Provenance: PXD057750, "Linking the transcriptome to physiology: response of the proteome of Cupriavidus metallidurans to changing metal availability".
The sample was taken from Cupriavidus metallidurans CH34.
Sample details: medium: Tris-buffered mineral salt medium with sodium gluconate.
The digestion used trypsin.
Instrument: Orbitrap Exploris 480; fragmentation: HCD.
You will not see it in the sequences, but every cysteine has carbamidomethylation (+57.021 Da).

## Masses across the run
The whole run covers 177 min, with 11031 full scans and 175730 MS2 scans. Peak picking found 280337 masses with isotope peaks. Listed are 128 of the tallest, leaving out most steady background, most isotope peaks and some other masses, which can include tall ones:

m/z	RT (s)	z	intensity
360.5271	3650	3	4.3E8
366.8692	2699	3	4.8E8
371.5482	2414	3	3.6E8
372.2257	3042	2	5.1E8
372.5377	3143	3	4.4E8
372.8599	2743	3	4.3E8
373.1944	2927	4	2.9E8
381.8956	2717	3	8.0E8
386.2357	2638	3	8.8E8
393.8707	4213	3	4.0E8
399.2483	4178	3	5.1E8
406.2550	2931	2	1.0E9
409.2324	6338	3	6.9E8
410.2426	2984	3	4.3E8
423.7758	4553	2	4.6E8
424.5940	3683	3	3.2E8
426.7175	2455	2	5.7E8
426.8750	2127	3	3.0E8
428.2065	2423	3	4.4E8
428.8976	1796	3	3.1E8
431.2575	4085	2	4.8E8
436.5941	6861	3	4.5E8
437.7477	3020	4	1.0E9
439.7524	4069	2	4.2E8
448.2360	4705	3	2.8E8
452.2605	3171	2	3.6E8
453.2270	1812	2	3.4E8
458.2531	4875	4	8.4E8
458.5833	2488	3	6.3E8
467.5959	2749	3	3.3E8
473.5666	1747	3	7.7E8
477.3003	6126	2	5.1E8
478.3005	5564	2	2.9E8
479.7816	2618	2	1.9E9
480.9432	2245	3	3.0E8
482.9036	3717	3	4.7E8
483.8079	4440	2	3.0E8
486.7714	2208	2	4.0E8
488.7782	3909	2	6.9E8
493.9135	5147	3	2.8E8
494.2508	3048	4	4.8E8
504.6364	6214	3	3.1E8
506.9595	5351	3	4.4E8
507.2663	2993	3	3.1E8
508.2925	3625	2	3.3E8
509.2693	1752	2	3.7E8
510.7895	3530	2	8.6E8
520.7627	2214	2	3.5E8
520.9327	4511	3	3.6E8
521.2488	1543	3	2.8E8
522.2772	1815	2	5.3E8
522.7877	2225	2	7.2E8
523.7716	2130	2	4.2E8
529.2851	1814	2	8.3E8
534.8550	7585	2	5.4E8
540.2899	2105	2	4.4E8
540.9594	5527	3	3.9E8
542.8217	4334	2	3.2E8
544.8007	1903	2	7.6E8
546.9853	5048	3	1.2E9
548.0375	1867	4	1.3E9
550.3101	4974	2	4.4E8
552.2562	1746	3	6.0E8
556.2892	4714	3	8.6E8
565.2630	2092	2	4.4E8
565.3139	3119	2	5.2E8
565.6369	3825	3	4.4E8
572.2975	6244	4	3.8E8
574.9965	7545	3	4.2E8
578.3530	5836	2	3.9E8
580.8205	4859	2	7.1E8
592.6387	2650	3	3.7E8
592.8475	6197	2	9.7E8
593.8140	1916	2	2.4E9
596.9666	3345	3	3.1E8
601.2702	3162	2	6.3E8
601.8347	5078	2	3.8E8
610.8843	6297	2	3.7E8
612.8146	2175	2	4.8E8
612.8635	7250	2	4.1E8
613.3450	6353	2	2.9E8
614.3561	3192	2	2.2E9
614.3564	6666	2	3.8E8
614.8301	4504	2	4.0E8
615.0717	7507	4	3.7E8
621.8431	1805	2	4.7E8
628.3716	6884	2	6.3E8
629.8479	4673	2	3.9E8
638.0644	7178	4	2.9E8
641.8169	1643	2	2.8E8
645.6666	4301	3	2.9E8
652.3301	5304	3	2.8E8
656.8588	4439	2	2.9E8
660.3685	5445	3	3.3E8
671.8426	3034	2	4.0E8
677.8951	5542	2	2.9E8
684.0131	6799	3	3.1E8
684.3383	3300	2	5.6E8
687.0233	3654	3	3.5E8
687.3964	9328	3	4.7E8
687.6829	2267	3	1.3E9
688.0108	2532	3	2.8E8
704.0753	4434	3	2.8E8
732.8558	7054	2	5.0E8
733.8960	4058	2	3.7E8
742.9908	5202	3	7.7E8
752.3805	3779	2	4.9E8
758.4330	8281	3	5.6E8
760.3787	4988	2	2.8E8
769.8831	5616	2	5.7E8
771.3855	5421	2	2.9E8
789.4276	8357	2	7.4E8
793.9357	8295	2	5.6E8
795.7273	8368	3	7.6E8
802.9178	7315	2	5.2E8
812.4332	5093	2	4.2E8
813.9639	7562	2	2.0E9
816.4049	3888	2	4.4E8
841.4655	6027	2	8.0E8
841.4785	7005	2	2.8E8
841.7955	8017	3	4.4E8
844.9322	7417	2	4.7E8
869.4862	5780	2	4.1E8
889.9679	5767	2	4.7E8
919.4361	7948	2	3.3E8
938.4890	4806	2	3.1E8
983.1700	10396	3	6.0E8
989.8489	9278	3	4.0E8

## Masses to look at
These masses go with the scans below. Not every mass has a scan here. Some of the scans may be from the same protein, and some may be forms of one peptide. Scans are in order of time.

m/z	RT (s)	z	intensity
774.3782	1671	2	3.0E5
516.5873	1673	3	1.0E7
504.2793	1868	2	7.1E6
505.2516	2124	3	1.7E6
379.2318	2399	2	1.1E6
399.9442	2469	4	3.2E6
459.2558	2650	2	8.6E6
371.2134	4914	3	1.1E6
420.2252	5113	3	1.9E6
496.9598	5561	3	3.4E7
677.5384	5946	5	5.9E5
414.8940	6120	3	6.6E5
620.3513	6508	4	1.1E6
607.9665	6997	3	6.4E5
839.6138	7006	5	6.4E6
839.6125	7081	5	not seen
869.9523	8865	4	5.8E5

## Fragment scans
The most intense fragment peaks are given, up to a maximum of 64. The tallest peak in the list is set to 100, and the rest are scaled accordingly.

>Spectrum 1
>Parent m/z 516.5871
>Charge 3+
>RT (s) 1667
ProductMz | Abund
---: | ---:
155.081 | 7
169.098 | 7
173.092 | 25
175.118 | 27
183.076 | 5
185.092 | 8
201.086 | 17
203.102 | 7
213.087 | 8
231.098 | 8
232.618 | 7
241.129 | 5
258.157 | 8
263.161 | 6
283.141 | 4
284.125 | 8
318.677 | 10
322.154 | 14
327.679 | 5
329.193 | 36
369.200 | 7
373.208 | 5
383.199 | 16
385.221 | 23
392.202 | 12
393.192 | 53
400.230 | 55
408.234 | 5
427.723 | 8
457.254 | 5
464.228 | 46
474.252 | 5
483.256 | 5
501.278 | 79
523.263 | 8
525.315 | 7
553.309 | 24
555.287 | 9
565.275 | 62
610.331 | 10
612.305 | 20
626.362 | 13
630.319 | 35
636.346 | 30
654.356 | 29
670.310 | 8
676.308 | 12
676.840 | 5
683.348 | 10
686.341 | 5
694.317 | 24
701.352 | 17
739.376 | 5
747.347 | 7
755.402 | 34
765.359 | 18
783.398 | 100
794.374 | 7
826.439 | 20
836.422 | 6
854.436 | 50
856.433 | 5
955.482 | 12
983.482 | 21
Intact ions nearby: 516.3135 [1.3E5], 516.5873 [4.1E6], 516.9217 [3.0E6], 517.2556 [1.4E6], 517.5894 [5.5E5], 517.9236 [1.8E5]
Suggested sequence: LDRPATEAETAAM[Oxidation]R (99%)
Interpreted peaks: b7 = 783.40; y5-64 = 501.28; y5 = 565.28; y4-64 = 400.23; y3 = 393.19; b8 = 854.44; y4 = 464.23; y3-64 = 329.19; y6-64 = 630.32; a7 = 755.40; b6-18 = 636.35; b6 = 654.36; y1 = 175.12; internal AT = 173.09; y6 = 694.32; b5 = 553.31; b3 = 385.22; b9 = 983.48; a8 = 826.44; y7 = 765.36; internal EA = 201.09; y7-64 = 701.35; b7-18^2 = 383.20; y2 = 322.15; a6 = 626.36; b7^2 = 392.20; a9 = 955.48; y6-18 = 676.31; b6-18^2 = 318.68; b8^2 = 427.72; internal TE-18 = 213.09; internal TE = 231.10; y2-64 = 258.16; internal AT-18 = 155.08; y4^2 = 232.62; a5 = 525.32; internal TE-28 = 203.10; y7-18 = 747.35; internal PA = 169.10; b8-18 = 836.42; b6^2 = 327.68; internal EA-18 = 183.08; y5^2 = 283.14

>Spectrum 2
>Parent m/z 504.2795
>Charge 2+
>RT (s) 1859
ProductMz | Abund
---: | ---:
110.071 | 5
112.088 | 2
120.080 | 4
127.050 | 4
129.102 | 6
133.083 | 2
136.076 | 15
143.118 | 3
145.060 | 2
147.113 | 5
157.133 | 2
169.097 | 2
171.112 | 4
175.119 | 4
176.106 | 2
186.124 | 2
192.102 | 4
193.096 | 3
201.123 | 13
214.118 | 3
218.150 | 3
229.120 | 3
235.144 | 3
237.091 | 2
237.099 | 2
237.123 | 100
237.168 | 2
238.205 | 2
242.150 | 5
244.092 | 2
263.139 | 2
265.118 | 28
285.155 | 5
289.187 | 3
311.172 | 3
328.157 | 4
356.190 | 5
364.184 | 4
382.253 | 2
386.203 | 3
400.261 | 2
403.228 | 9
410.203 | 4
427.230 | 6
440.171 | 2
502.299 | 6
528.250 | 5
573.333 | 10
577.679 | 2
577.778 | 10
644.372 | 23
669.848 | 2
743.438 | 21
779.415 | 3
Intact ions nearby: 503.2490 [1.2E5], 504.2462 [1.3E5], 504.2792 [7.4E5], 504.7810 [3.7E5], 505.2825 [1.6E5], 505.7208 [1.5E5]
Suggested sequence: TYVAAVNAAK (99%)
Interpreted peaks: a2 = 237.12; b2 = 265.12; y7 = 644.37; y8 = 743.44; Imm-Y = 136.08; y2-17 = 201.12; y6 = 573.33; y4 = 403.23; y1-18 = 129.10; y5 = 502.30; internal VAA = 242.15; internal AVN = 285.16; internal AAVN = 356.19; y1 = 147.11; internal VA = 171.11; b3 = 364.18; y2 = 218.15; internal VA-28 = 143.12; y4-17 = 386.20; internal VN = 214.12; y3 = 289.19; internal YV-28 = 235.14; internal VN-28 = 186.12; internal YV = 263.14

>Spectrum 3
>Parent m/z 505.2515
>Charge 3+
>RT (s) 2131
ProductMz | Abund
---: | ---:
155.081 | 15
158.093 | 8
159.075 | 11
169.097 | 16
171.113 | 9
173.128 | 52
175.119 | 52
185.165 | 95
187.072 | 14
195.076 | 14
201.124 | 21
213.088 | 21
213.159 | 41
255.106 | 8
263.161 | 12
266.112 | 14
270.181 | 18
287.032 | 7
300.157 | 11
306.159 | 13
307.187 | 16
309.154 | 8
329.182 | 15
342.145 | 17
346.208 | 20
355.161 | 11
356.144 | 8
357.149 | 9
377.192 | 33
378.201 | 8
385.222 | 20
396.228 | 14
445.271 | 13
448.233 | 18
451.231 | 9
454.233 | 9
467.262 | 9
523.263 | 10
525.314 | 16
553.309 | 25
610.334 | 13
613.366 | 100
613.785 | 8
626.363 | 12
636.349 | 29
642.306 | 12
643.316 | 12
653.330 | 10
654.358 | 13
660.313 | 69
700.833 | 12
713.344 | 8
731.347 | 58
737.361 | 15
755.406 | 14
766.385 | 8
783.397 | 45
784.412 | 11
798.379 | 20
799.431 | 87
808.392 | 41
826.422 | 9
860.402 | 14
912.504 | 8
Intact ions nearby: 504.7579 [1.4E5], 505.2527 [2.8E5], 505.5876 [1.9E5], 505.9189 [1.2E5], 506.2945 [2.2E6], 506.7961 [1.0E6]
Relative to scan 1, this peptide measures about 34.01 Da lighter. Recurring here: scan 1's b3, b5, b6, b7 and y1. Shifted by that mass: that scan's y6 to 660.31, y7 to 731.35.
Suggested sequence: LDRPATEAET[Dehydrated]AAMR (65%) or LDRPATEAE[Dehydrated]TAAMR (25%)
These differ only in where the modification sits.
Interpreted peaks (top candidate): y6 = 660.31; y7 = 731.35; y1 = 175.12; b7 = 783.40; y3 = 377.19; b6-18 = 636.35; b5 = 553.31; a2 = 201.12; b3 = 385.22; y4 = 448.23; a5 = 525.31; a7 = 755.41; y8 = 860.40; b6 = 654.36; y2 = 306.16; y12^2 = 643.32; y6-18 = 642.31; y13^2 = 700.83; a6 = 626.36; internal AET[Dehydrated]A = 355.16; y7-18 = 713.34; y1-17 = 158.09

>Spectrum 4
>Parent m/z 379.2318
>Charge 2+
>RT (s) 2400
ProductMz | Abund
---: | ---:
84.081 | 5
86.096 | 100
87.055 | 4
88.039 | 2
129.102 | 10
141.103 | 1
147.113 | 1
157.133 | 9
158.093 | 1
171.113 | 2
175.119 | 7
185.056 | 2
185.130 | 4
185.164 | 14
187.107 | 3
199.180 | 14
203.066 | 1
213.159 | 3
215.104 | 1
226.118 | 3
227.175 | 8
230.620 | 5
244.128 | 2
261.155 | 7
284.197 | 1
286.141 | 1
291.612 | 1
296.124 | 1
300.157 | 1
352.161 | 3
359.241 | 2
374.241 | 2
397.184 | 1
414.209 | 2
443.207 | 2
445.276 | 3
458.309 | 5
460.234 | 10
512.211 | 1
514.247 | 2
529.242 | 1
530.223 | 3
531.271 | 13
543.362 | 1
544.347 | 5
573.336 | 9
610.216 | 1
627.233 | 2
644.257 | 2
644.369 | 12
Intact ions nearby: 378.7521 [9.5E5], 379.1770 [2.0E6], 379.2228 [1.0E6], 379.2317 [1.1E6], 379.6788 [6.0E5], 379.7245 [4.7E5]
Suggested sequence: LADVAIR (70%)
Interpreted peaks: Imm-L/I = 86.10; y6 = 644.37; y5 = 573.34; a2 = 157.13; y1 = 175.12; y4 = 458.31; b2 = 185.13; internal DV-28 = 187.11; Imm-D = 88.04; internal VA = 171.11; y3 = 359.24; internal VAI = 284.20; internal ADV = 286.14; b3 = 300.16; y1-17 = 158.09; internal DV = 215.10

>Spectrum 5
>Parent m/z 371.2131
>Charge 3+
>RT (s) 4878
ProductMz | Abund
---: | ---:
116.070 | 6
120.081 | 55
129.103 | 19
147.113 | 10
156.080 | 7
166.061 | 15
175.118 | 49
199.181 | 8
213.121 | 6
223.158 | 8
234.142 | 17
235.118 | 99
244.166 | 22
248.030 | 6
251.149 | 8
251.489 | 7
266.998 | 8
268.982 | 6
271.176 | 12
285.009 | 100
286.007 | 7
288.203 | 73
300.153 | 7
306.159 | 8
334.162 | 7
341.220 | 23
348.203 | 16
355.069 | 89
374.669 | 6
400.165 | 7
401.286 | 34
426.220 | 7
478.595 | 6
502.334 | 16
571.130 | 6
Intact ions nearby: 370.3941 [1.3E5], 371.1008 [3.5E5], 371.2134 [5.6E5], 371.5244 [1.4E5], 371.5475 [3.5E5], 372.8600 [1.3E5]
Suggested sequence: PHLFDTLIR (99%)
Interpreted peaks: b2 = 235.12; y2 = 288.20; Imm-F = 120.08; y1 = 175.12; y3 = 401.29; b3 = 348.20; y4 = 502.33; y2-17 = 271.18; internal HL = 251.15

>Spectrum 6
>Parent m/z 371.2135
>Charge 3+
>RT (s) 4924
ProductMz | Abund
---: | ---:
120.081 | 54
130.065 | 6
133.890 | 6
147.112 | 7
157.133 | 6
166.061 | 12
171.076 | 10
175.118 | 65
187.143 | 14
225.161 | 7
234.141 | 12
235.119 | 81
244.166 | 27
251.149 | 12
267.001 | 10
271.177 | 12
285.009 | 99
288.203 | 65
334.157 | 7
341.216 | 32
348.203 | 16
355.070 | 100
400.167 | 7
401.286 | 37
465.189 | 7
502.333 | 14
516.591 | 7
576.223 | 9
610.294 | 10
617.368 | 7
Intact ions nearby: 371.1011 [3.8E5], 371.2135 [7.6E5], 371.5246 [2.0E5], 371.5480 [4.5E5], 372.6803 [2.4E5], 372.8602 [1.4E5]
The same precursor as scan 5. Recurring here: scan 5's b2, b3, y1, y2, y3 and y4.
Suggested sequence: PHLFDTLIR (99%)
Interpreted peaks: b2 = 235.12; y1 = 175.12; y2 = 288.20; Imm-F = 120.08; y3 = 401.29; b3 = 348.20; y4 = 502.33; internal HL = 251.15; y2-17 = 271.18; b5 = 610.29

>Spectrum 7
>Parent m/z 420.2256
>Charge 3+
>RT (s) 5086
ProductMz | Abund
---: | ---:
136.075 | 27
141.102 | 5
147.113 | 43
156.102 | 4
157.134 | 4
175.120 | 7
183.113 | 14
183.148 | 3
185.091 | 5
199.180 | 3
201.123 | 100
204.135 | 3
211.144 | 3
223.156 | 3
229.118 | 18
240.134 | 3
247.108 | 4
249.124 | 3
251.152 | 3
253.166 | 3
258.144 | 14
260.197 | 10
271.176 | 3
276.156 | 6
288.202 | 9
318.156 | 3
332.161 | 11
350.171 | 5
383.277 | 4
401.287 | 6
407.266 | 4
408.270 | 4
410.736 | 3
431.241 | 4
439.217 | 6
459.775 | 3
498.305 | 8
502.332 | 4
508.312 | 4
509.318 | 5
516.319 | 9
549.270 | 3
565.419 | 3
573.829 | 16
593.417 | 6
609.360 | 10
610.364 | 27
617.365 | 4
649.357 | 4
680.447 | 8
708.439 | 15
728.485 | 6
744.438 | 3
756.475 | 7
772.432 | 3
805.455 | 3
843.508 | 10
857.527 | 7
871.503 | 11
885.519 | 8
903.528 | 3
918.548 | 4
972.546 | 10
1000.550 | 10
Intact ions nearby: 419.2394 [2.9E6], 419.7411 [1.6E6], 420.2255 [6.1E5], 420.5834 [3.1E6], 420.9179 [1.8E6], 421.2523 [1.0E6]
Against scan 6, this peptide measures about 147.04 Da heavier. The peaks in common include that scan's y1, y2, y3 and y4.
Suggested sequence: M[Oxidation]PHLFDTLIR (90%)
Interpreted peaks: y2 = 288.20; y1 = 175.12; y3 = 401.29; y4 = 502.33; y5 = 617.37; y3-18 = 383.28; b4-64 = 431.24; b3-64 = 318.16; y2-17 = 271.18

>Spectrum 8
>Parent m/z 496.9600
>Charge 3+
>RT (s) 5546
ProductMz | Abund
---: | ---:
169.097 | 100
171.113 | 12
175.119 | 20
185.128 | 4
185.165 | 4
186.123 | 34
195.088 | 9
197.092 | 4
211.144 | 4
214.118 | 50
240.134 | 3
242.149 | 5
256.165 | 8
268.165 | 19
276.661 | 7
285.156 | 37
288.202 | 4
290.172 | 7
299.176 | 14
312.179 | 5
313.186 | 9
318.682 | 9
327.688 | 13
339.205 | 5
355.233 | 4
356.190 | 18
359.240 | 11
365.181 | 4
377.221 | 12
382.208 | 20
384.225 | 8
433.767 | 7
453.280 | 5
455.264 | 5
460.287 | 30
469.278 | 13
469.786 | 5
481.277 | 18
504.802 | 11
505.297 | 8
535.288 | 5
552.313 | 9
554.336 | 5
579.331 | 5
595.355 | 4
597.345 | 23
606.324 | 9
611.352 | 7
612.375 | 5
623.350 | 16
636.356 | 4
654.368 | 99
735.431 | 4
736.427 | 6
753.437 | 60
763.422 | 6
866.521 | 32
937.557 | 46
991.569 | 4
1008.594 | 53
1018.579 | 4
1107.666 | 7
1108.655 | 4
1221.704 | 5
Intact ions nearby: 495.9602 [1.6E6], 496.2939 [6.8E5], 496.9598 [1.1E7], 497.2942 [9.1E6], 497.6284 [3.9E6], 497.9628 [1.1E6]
Suggested sequence: PAVNVAALVGHTALR (99%)
Interpreted peaks: b2 = 169.10; y6 = 654.37; y7 = 753.44; y10 = 1008.59; internal VN = 214.12; y9 = 937.56; internal AVN = 285.16; internal VN-28 = 186.12; y8 = 866.52; y4 = 460.29; y5 = 597.35; b4 = 382.21; y1 = 175.12; b3 = 268.17; internal NVAA = 356.19; b5 = 481.28; b7 = 623.35; y5^2 = 299.18; y6^2 = 327.69; y9^2 = 469.28; y7^2 = 377.22; internal AV = 171.11; y3 = 359.24; y10^2 = 504.80; y6-18^2 = 318.68; internal GH = 195.09; internal VNV = 313.19; b7-17 = 606.32; b6 = 552.31; internal AAL = 256.17; internal AVNV = 384.23; y12^2 = 611.35; y8^2 = 433.77; y5-18^2 = 290.17; y11 = 1107.67; b8 = 736.43; y12 = 1221.70; internal VAA = 242.15; y11^2 = 554.34; a5 = 453.28; y5-18 = 579.33; b6-17 = 535.29; internal AL = 185.13; y6-18 = 636.36; a7 = 595.36; b4-17 = 365.18; internal VAAL = 355.23; y10-17 = 991.57; y7-18 = 735.43; y2 = 288.20

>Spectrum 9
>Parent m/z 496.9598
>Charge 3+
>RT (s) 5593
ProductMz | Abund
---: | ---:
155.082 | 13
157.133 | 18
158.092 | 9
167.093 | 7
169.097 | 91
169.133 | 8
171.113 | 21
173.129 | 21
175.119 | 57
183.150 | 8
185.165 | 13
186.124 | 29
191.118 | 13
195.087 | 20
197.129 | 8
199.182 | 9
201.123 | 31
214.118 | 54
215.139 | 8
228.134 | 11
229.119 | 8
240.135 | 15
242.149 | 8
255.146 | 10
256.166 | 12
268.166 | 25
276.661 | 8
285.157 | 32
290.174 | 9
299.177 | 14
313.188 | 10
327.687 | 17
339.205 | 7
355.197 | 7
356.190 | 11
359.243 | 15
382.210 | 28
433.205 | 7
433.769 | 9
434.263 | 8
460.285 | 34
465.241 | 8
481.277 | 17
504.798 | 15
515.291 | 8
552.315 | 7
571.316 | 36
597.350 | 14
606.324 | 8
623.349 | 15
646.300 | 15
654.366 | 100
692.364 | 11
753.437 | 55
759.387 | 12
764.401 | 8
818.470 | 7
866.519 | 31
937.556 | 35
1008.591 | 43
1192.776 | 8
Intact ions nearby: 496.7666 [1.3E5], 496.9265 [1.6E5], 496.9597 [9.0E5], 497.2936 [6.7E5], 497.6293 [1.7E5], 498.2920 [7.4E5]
The same precursor as scan 8. Shared peaks include scan 8's y6, y6^2, y7, y8, y8^2, y9, y10 and y10^2.
Suggested sequence: PAVNVAALVGHTALR (99%)
Interpreted peaks: y6 = 654.37; b2 = 169.10; y1 = 175.12; y7 = 753.44; internal VN = 214.12; y10 = 1008.59; y9 = 937.56; y4 = 460.29; internal AVN = 285.16; y8 = 866.52; internal VN-28 = 186.12; b4 = 382.21; b3 = 268.17; internal AV = 171.11; internal GH = 195.09; y6^2 = 327.69; b5 = 481.28; y3 = 359.24; b7 = 623.35; y10^2 = 504.80; y5^2 = 299.18; y5 = 597.35; internal AAL = 256.17; internal NVAA = 356.19; internal VNV = 313.19; y5-18^2 = 290.17; y8^2 = 433.77; y1-17 = 158.09; internal VAA = 242.15; b7-17 = 606.32; b11^2 = 515.29; internal GH-28 = 167.09; b9-17 = 818.47; b6 = 552.32

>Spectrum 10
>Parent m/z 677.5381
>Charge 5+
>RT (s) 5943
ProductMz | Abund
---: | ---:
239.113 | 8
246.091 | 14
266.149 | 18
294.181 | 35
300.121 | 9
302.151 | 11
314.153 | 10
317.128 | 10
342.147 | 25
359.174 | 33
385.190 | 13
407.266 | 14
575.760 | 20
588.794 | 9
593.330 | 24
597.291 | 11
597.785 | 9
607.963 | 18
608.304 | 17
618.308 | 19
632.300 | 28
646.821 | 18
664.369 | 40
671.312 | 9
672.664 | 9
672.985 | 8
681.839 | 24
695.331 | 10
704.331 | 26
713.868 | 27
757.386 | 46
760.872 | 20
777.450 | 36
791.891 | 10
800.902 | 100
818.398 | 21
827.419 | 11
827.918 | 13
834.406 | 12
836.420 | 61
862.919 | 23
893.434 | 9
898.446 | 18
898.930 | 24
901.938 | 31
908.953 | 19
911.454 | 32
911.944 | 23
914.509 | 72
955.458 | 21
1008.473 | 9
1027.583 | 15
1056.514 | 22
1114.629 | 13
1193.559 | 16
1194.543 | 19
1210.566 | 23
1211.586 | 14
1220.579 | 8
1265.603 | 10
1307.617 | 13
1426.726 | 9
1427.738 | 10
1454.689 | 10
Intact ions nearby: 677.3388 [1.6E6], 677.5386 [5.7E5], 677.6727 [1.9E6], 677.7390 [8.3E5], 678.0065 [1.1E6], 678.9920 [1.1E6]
Suggested sequence: PDSASNVVEGHGLVLSPGFIDVHTHDDTNVVR (90%)
Interpreted peaks: y16^2 = 911.45; b13^2 = 632.30; y12^2 = 704.33; b14^2 = 681.84; y15^2 = 862.92; y9 = 1056.51; y7 = 818.40; y8 = 955.46; y13^2 = 760.87; b12^2 = 575.76; y11^2 = 646.82; y16^3 = 607.96; y10 = 1193.56; y14^2 = 834.41; y10^2 = 597.29; internal PGF = 302.15; y12-18^2 = 695.33; b3 = 300.12; b7 = 671.31

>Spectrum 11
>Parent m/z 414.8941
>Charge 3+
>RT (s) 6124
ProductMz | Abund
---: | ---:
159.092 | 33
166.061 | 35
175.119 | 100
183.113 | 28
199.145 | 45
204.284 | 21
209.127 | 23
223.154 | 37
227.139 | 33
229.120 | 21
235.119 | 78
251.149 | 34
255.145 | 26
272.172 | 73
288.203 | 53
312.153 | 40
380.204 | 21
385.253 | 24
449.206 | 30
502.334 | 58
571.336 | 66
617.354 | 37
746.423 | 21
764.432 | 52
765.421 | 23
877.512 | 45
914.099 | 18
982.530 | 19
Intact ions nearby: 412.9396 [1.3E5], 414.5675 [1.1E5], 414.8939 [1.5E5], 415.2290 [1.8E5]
Relative to scan 7, the neutral mass is about 15.99 Da lighter. Recurring here: scan 7's y1, y2 and y4.
Suggested sequence: MPHLFDTLIR (99%)
Interpreted peaks: y1 = 175.12; y4 = 502.33; y2 = 288.20; y6 = 764.43; y7 = 877.51; y6-18 = 746.42

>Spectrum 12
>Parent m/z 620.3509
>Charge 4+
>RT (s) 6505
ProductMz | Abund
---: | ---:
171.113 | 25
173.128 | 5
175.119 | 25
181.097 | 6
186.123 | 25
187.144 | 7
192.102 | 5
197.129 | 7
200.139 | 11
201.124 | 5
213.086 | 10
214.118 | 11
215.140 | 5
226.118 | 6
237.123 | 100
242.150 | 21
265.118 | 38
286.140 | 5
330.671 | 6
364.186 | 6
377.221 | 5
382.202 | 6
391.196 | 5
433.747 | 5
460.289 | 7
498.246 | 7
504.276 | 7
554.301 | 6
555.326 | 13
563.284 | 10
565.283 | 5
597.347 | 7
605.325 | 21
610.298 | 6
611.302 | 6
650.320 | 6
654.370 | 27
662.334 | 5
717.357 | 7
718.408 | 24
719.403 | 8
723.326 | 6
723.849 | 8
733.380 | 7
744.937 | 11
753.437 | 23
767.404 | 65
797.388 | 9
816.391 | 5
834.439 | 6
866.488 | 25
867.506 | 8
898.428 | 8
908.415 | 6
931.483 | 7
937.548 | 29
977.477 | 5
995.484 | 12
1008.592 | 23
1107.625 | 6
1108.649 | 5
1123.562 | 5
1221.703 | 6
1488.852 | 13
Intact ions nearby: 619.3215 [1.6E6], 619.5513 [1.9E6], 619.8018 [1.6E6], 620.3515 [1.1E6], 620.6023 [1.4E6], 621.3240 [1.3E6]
Against scan 8, the neutral mass is about 989.52 Da heavier. The peaks in common include that scan's y4, y5, y6, y7, y7^2, y9, y10 and y12.
Suggested sequence: TYVAAVN[Deamidated]AAKPAVNVAALVGHTALR (90%)
Interpreted peaks: a2 = 237.12; b2 = 265.12; y9 = 937.55; y6 = 654.37; internal VN-28 = 186.12; internal VA = 171.11; y1 = 175.12; y7 = 753.44; y10 = 1008.59; internal VAA = 242.15; b6 = 605.33; y15 = 1488.85; internal VN = 214.12; y15^2 = 744.94; internal AK = 200.14; y5 = 597.35; y4 = 460.29; y23^2 = 1107.63; b3 = 364.19; y12 = 1221.70; internal AVN[Deamidated] = 286.14; y7^2 = 377.22

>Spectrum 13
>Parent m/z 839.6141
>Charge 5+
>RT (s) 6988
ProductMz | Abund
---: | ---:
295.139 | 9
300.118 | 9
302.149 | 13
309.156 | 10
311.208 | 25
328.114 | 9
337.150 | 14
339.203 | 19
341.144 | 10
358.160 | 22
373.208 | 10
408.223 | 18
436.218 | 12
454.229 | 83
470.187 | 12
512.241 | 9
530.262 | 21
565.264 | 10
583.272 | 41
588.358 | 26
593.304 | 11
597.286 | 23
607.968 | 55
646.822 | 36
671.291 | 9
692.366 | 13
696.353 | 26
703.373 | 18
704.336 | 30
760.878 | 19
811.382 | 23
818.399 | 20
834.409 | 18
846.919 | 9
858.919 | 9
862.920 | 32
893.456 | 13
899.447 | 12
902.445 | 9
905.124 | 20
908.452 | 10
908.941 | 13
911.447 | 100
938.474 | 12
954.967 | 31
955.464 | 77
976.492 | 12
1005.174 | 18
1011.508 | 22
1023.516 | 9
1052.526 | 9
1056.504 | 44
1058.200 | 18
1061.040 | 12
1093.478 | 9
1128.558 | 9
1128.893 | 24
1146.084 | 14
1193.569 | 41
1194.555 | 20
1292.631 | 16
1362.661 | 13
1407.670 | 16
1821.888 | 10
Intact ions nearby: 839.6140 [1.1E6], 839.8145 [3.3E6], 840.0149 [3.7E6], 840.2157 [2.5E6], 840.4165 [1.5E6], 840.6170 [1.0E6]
Against scan 10, the neutral mass is about 810.38 Da heavier. The peaks in common include that scan's y10^2, y11^2, y12^2, y13^2, y14^2, y15^2, y16^2 and y16^3.
Suggested sequence: IDEPGAIDPDSASNVVEGHGLVLSPGFIDVHTHDDTNVVR (99%)
Interpreted peaks: y16^2 = 911.45; internal PGAID = 454.23; y8 = 955.46; y16^3 = 607.97; y9 = 1056.50; b6 = 583.27; y10 = 1193.57; y11^2 = 646.82; y15^2 = 862.92; y17^2 = 954.97; y12^2 = 704.34; b7 = 696.35; y32^3 iso1 = 1128.89; b8 = 811.38; y10^2 = 597.29; b3 = 358.16; y18^2 = 1011.51; internal PGFID = 530.26; y25^3 = 905.12; y7 = 818.40; y13^2 = 760.88; internal PGAI = 339.20; y28^3 = 1005.17; y6 = 703.37; y14^2 = 834.41; y12 = 1407.67; y11 = 1292.63; y21^2 = 1146.08; internal PGF = 302.15; y19^2 = 1061.04; y16 = 1821.89; b6-18 = 565.26; internal DPD = 328.11; b5 = 512.24; y16-18^2 = 902.45; y32^3 = 1128.56; y19-17^2 = 1052.53; internal PDS = 300.12

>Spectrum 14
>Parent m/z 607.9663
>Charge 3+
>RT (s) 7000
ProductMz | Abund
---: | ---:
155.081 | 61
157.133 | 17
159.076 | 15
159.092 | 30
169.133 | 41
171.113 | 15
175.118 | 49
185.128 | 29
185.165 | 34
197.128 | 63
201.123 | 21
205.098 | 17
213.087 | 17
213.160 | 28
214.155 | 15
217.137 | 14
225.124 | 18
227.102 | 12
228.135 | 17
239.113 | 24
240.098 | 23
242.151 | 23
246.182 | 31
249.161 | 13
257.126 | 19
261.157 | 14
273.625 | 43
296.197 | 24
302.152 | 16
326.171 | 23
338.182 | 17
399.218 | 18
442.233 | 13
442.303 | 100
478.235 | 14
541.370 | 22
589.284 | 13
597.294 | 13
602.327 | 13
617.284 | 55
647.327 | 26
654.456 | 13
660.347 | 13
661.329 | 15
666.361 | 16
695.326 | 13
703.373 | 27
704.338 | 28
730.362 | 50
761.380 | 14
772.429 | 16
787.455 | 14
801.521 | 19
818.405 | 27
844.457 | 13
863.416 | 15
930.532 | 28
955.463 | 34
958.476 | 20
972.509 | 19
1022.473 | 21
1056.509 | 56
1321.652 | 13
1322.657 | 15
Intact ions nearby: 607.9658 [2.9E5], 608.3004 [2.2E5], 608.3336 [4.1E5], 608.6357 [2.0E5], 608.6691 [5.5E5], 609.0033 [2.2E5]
Compared with scan 10, this peptide measures about 1561.78 Da lighter. The peaks in common include scan 10's y7, y8, y9, y10^2 and y12^2.
Suggested sequence: PGFIDVHTHDDTNVVR (99%)
Interpreted peaks: b2 = 155.08; y9 = 1056.51; y1 = 175.12; y8 = 955.46; y12^2 = 704.34; y6 = 703.37; y7 = 818.41; internal VHT = 338.18; b3 = 302.15; y8^2 = 478.24; y10^2 = 597.29; y12-18^2 = 695.33

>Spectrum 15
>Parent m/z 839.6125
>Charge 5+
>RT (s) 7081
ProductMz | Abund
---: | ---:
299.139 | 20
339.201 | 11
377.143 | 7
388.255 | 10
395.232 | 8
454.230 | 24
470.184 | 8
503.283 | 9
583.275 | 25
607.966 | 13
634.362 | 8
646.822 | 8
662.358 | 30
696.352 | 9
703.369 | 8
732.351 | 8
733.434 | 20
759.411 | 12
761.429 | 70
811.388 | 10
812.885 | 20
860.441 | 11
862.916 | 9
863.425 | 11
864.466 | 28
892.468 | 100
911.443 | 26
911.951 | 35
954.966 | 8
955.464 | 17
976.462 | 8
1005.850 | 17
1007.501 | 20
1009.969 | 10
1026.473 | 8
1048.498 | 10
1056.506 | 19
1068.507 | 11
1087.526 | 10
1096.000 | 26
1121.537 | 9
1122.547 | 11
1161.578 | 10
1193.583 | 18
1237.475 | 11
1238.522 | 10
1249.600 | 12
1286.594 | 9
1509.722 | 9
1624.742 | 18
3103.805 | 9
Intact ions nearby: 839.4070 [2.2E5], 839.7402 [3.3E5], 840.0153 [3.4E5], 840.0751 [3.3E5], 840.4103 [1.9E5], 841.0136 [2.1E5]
Same precursor as scan 13, but 2 min later. Recurring here: scan 13's y8, y9, y10, y11^2, y15^2, y16^2, y16^3 and y17^2.
Suggested sequence: IDEPGAIDPDSASNVVEGHGLVLSPGFIDVHTHDDTNVVR (90%)
Interpreted peaks: y16^2 iso1 = 911.95; y16^2 = 911.44; b6 = 583.28; internal PGAID = 454.23; y9 = 1056.51; y10 = 1193.58; y8 = 955.46; y16^3 = 607.97; y15^2 iso1 = 863.43; internal PGAI = 339.20; b8 = 811.39; b7 = 696.35; y15^2 = 862.92; y11^2 = 646.82; y17^2 = 954.97; y6 = 703.37

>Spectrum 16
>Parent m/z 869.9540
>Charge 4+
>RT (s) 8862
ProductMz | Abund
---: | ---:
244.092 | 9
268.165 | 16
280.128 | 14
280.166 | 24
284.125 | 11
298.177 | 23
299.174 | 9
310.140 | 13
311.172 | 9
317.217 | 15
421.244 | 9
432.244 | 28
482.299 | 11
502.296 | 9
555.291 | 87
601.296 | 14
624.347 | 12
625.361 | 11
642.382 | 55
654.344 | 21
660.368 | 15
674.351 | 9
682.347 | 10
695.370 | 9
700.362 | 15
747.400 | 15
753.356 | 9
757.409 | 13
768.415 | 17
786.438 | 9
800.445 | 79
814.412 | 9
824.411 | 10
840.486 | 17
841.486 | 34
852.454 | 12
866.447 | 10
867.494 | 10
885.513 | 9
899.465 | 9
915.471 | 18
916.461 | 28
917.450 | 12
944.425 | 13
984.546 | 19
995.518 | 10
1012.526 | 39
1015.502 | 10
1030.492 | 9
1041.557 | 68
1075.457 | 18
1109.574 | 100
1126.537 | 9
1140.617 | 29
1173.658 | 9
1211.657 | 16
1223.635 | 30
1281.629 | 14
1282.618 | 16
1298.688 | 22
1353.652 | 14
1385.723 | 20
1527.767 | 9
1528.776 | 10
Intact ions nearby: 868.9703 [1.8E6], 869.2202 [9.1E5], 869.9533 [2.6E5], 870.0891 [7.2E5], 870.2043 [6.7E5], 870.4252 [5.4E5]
Suggested sequence: ISQGVTTVVVGNCGISAAPVTLAGDPPDPMNLLGR (60%)
Interpreted peaks: y10 = 1109.57; y10^2 = 555.29; y7 = 800.45; y9 = 1012.53; internal PVT-18 = 280.17; internal PVT = 298.18; y8 = 915.47; b8-18 = 768.42; internal APV = 268.17; y12 = 1281.63; internal DPP = 310.14; internal PVTLA = 482.30; b9-18 = 867.49; b3-18 = 311.17; internal AGD = 244.09; b8 = 786.44; b9 = 885.51

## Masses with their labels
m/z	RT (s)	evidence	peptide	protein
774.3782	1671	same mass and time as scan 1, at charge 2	LDRPATEAETAAM[Oxidation]R	D-aminoacylase (N-acyl-D-amino-acid deacylase) (Q1LDZ2)
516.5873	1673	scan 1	LDRPATEAETAAM[Oxidation]R	D-aminoacylase (N-acyl-D-amino-acid deacylase) (Q1LDZ2)
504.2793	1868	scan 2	TYVAAVNAAK	D-aminoacylase (N-acyl-D-amino-acid deacylase) (Q1LDZ2)
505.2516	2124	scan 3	LDRPATEAET[Dehydrated]AAMR (site uncertain)	D-aminoacylase (N-acyl-D-amino-acid deacylase) (Q1LDZ2)
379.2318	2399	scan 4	LADVAIR (uncertain)	D-aminoacylase (N-acyl-D-amino-acid deacylase) (Q1LDZ2), if the peptide is right
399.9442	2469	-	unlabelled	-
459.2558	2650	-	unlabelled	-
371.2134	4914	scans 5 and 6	PHLFDTLIR	D-aminoacylase (N-acyl-D-amino-acid deacylase) (Q1LDZ2)
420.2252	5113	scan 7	M[Oxidation]PHLFDTLIR	D-aminoacylase (N-acyl-D-amino-acid deacylase) (Q1LDZ2)
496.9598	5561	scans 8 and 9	PAVNVAALVGHTALR	D-aminoacylase (N-acyl-D-amino-acid deacylase) (Q1LDZ2)
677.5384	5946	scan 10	PDSASNVVEGHGLVLSPGFIDVHTHDDTNVVR	D-aminoacylase (N-acyl-D-amino-acid deacylase) (Q1LDZ2)
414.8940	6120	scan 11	MPHLFDTLIR	D-aminoacylase (N-acyl-D-amino-acid deacylase) (Q1LDZ2)
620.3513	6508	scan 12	TYVAAVN[Deamidated]AAKPAVNVAALVGHTALR	D-aminoacylase (N-acyl-D-amino-acid deacylase) (Q1LDZ2)
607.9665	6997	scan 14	PGFIDVHTHDDTNVVR	D-aminoacylase (N-acyl-D-amino-acid deacylase) (Q1LDZ2)
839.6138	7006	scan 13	IDEPGAIDPDSASNVVEGHGLVLSPGFIDVHTHDDTNVVR	D-aminoacylase (N-acyl-D-amino-acid deacylase) (Q1LDZ2)
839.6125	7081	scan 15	IDEPGAIDPDSASNVVEGHGLVLSPGFIDVHTHDDTNVVR	D-aminoacylase (N-acyl-D-amino-acid deacylase) (Q1LDZ2)
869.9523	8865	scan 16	ISQGVTTVVVGNCGISAAPVTLAGDPPDPMNLLGR (uncertain)	D-aminoacylase (N-acyl-D-amino-acid deacylase) (Q1LDZ2), if the peptide is right

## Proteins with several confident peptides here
- Scans 1, 2, 3, 5, 6, 7, 8, 9, 10, 11, 12, 13, 14 and 15: 9 peptides of D-aminoacylase (N-acyl-D-amino-acid deacylase) (Rmet_4772, Q1LDZ2). These scans cover residues 1-10, 37-76, 129-153 and 160-173 of its 487 residues. Scans 4 and 16 may belong here too.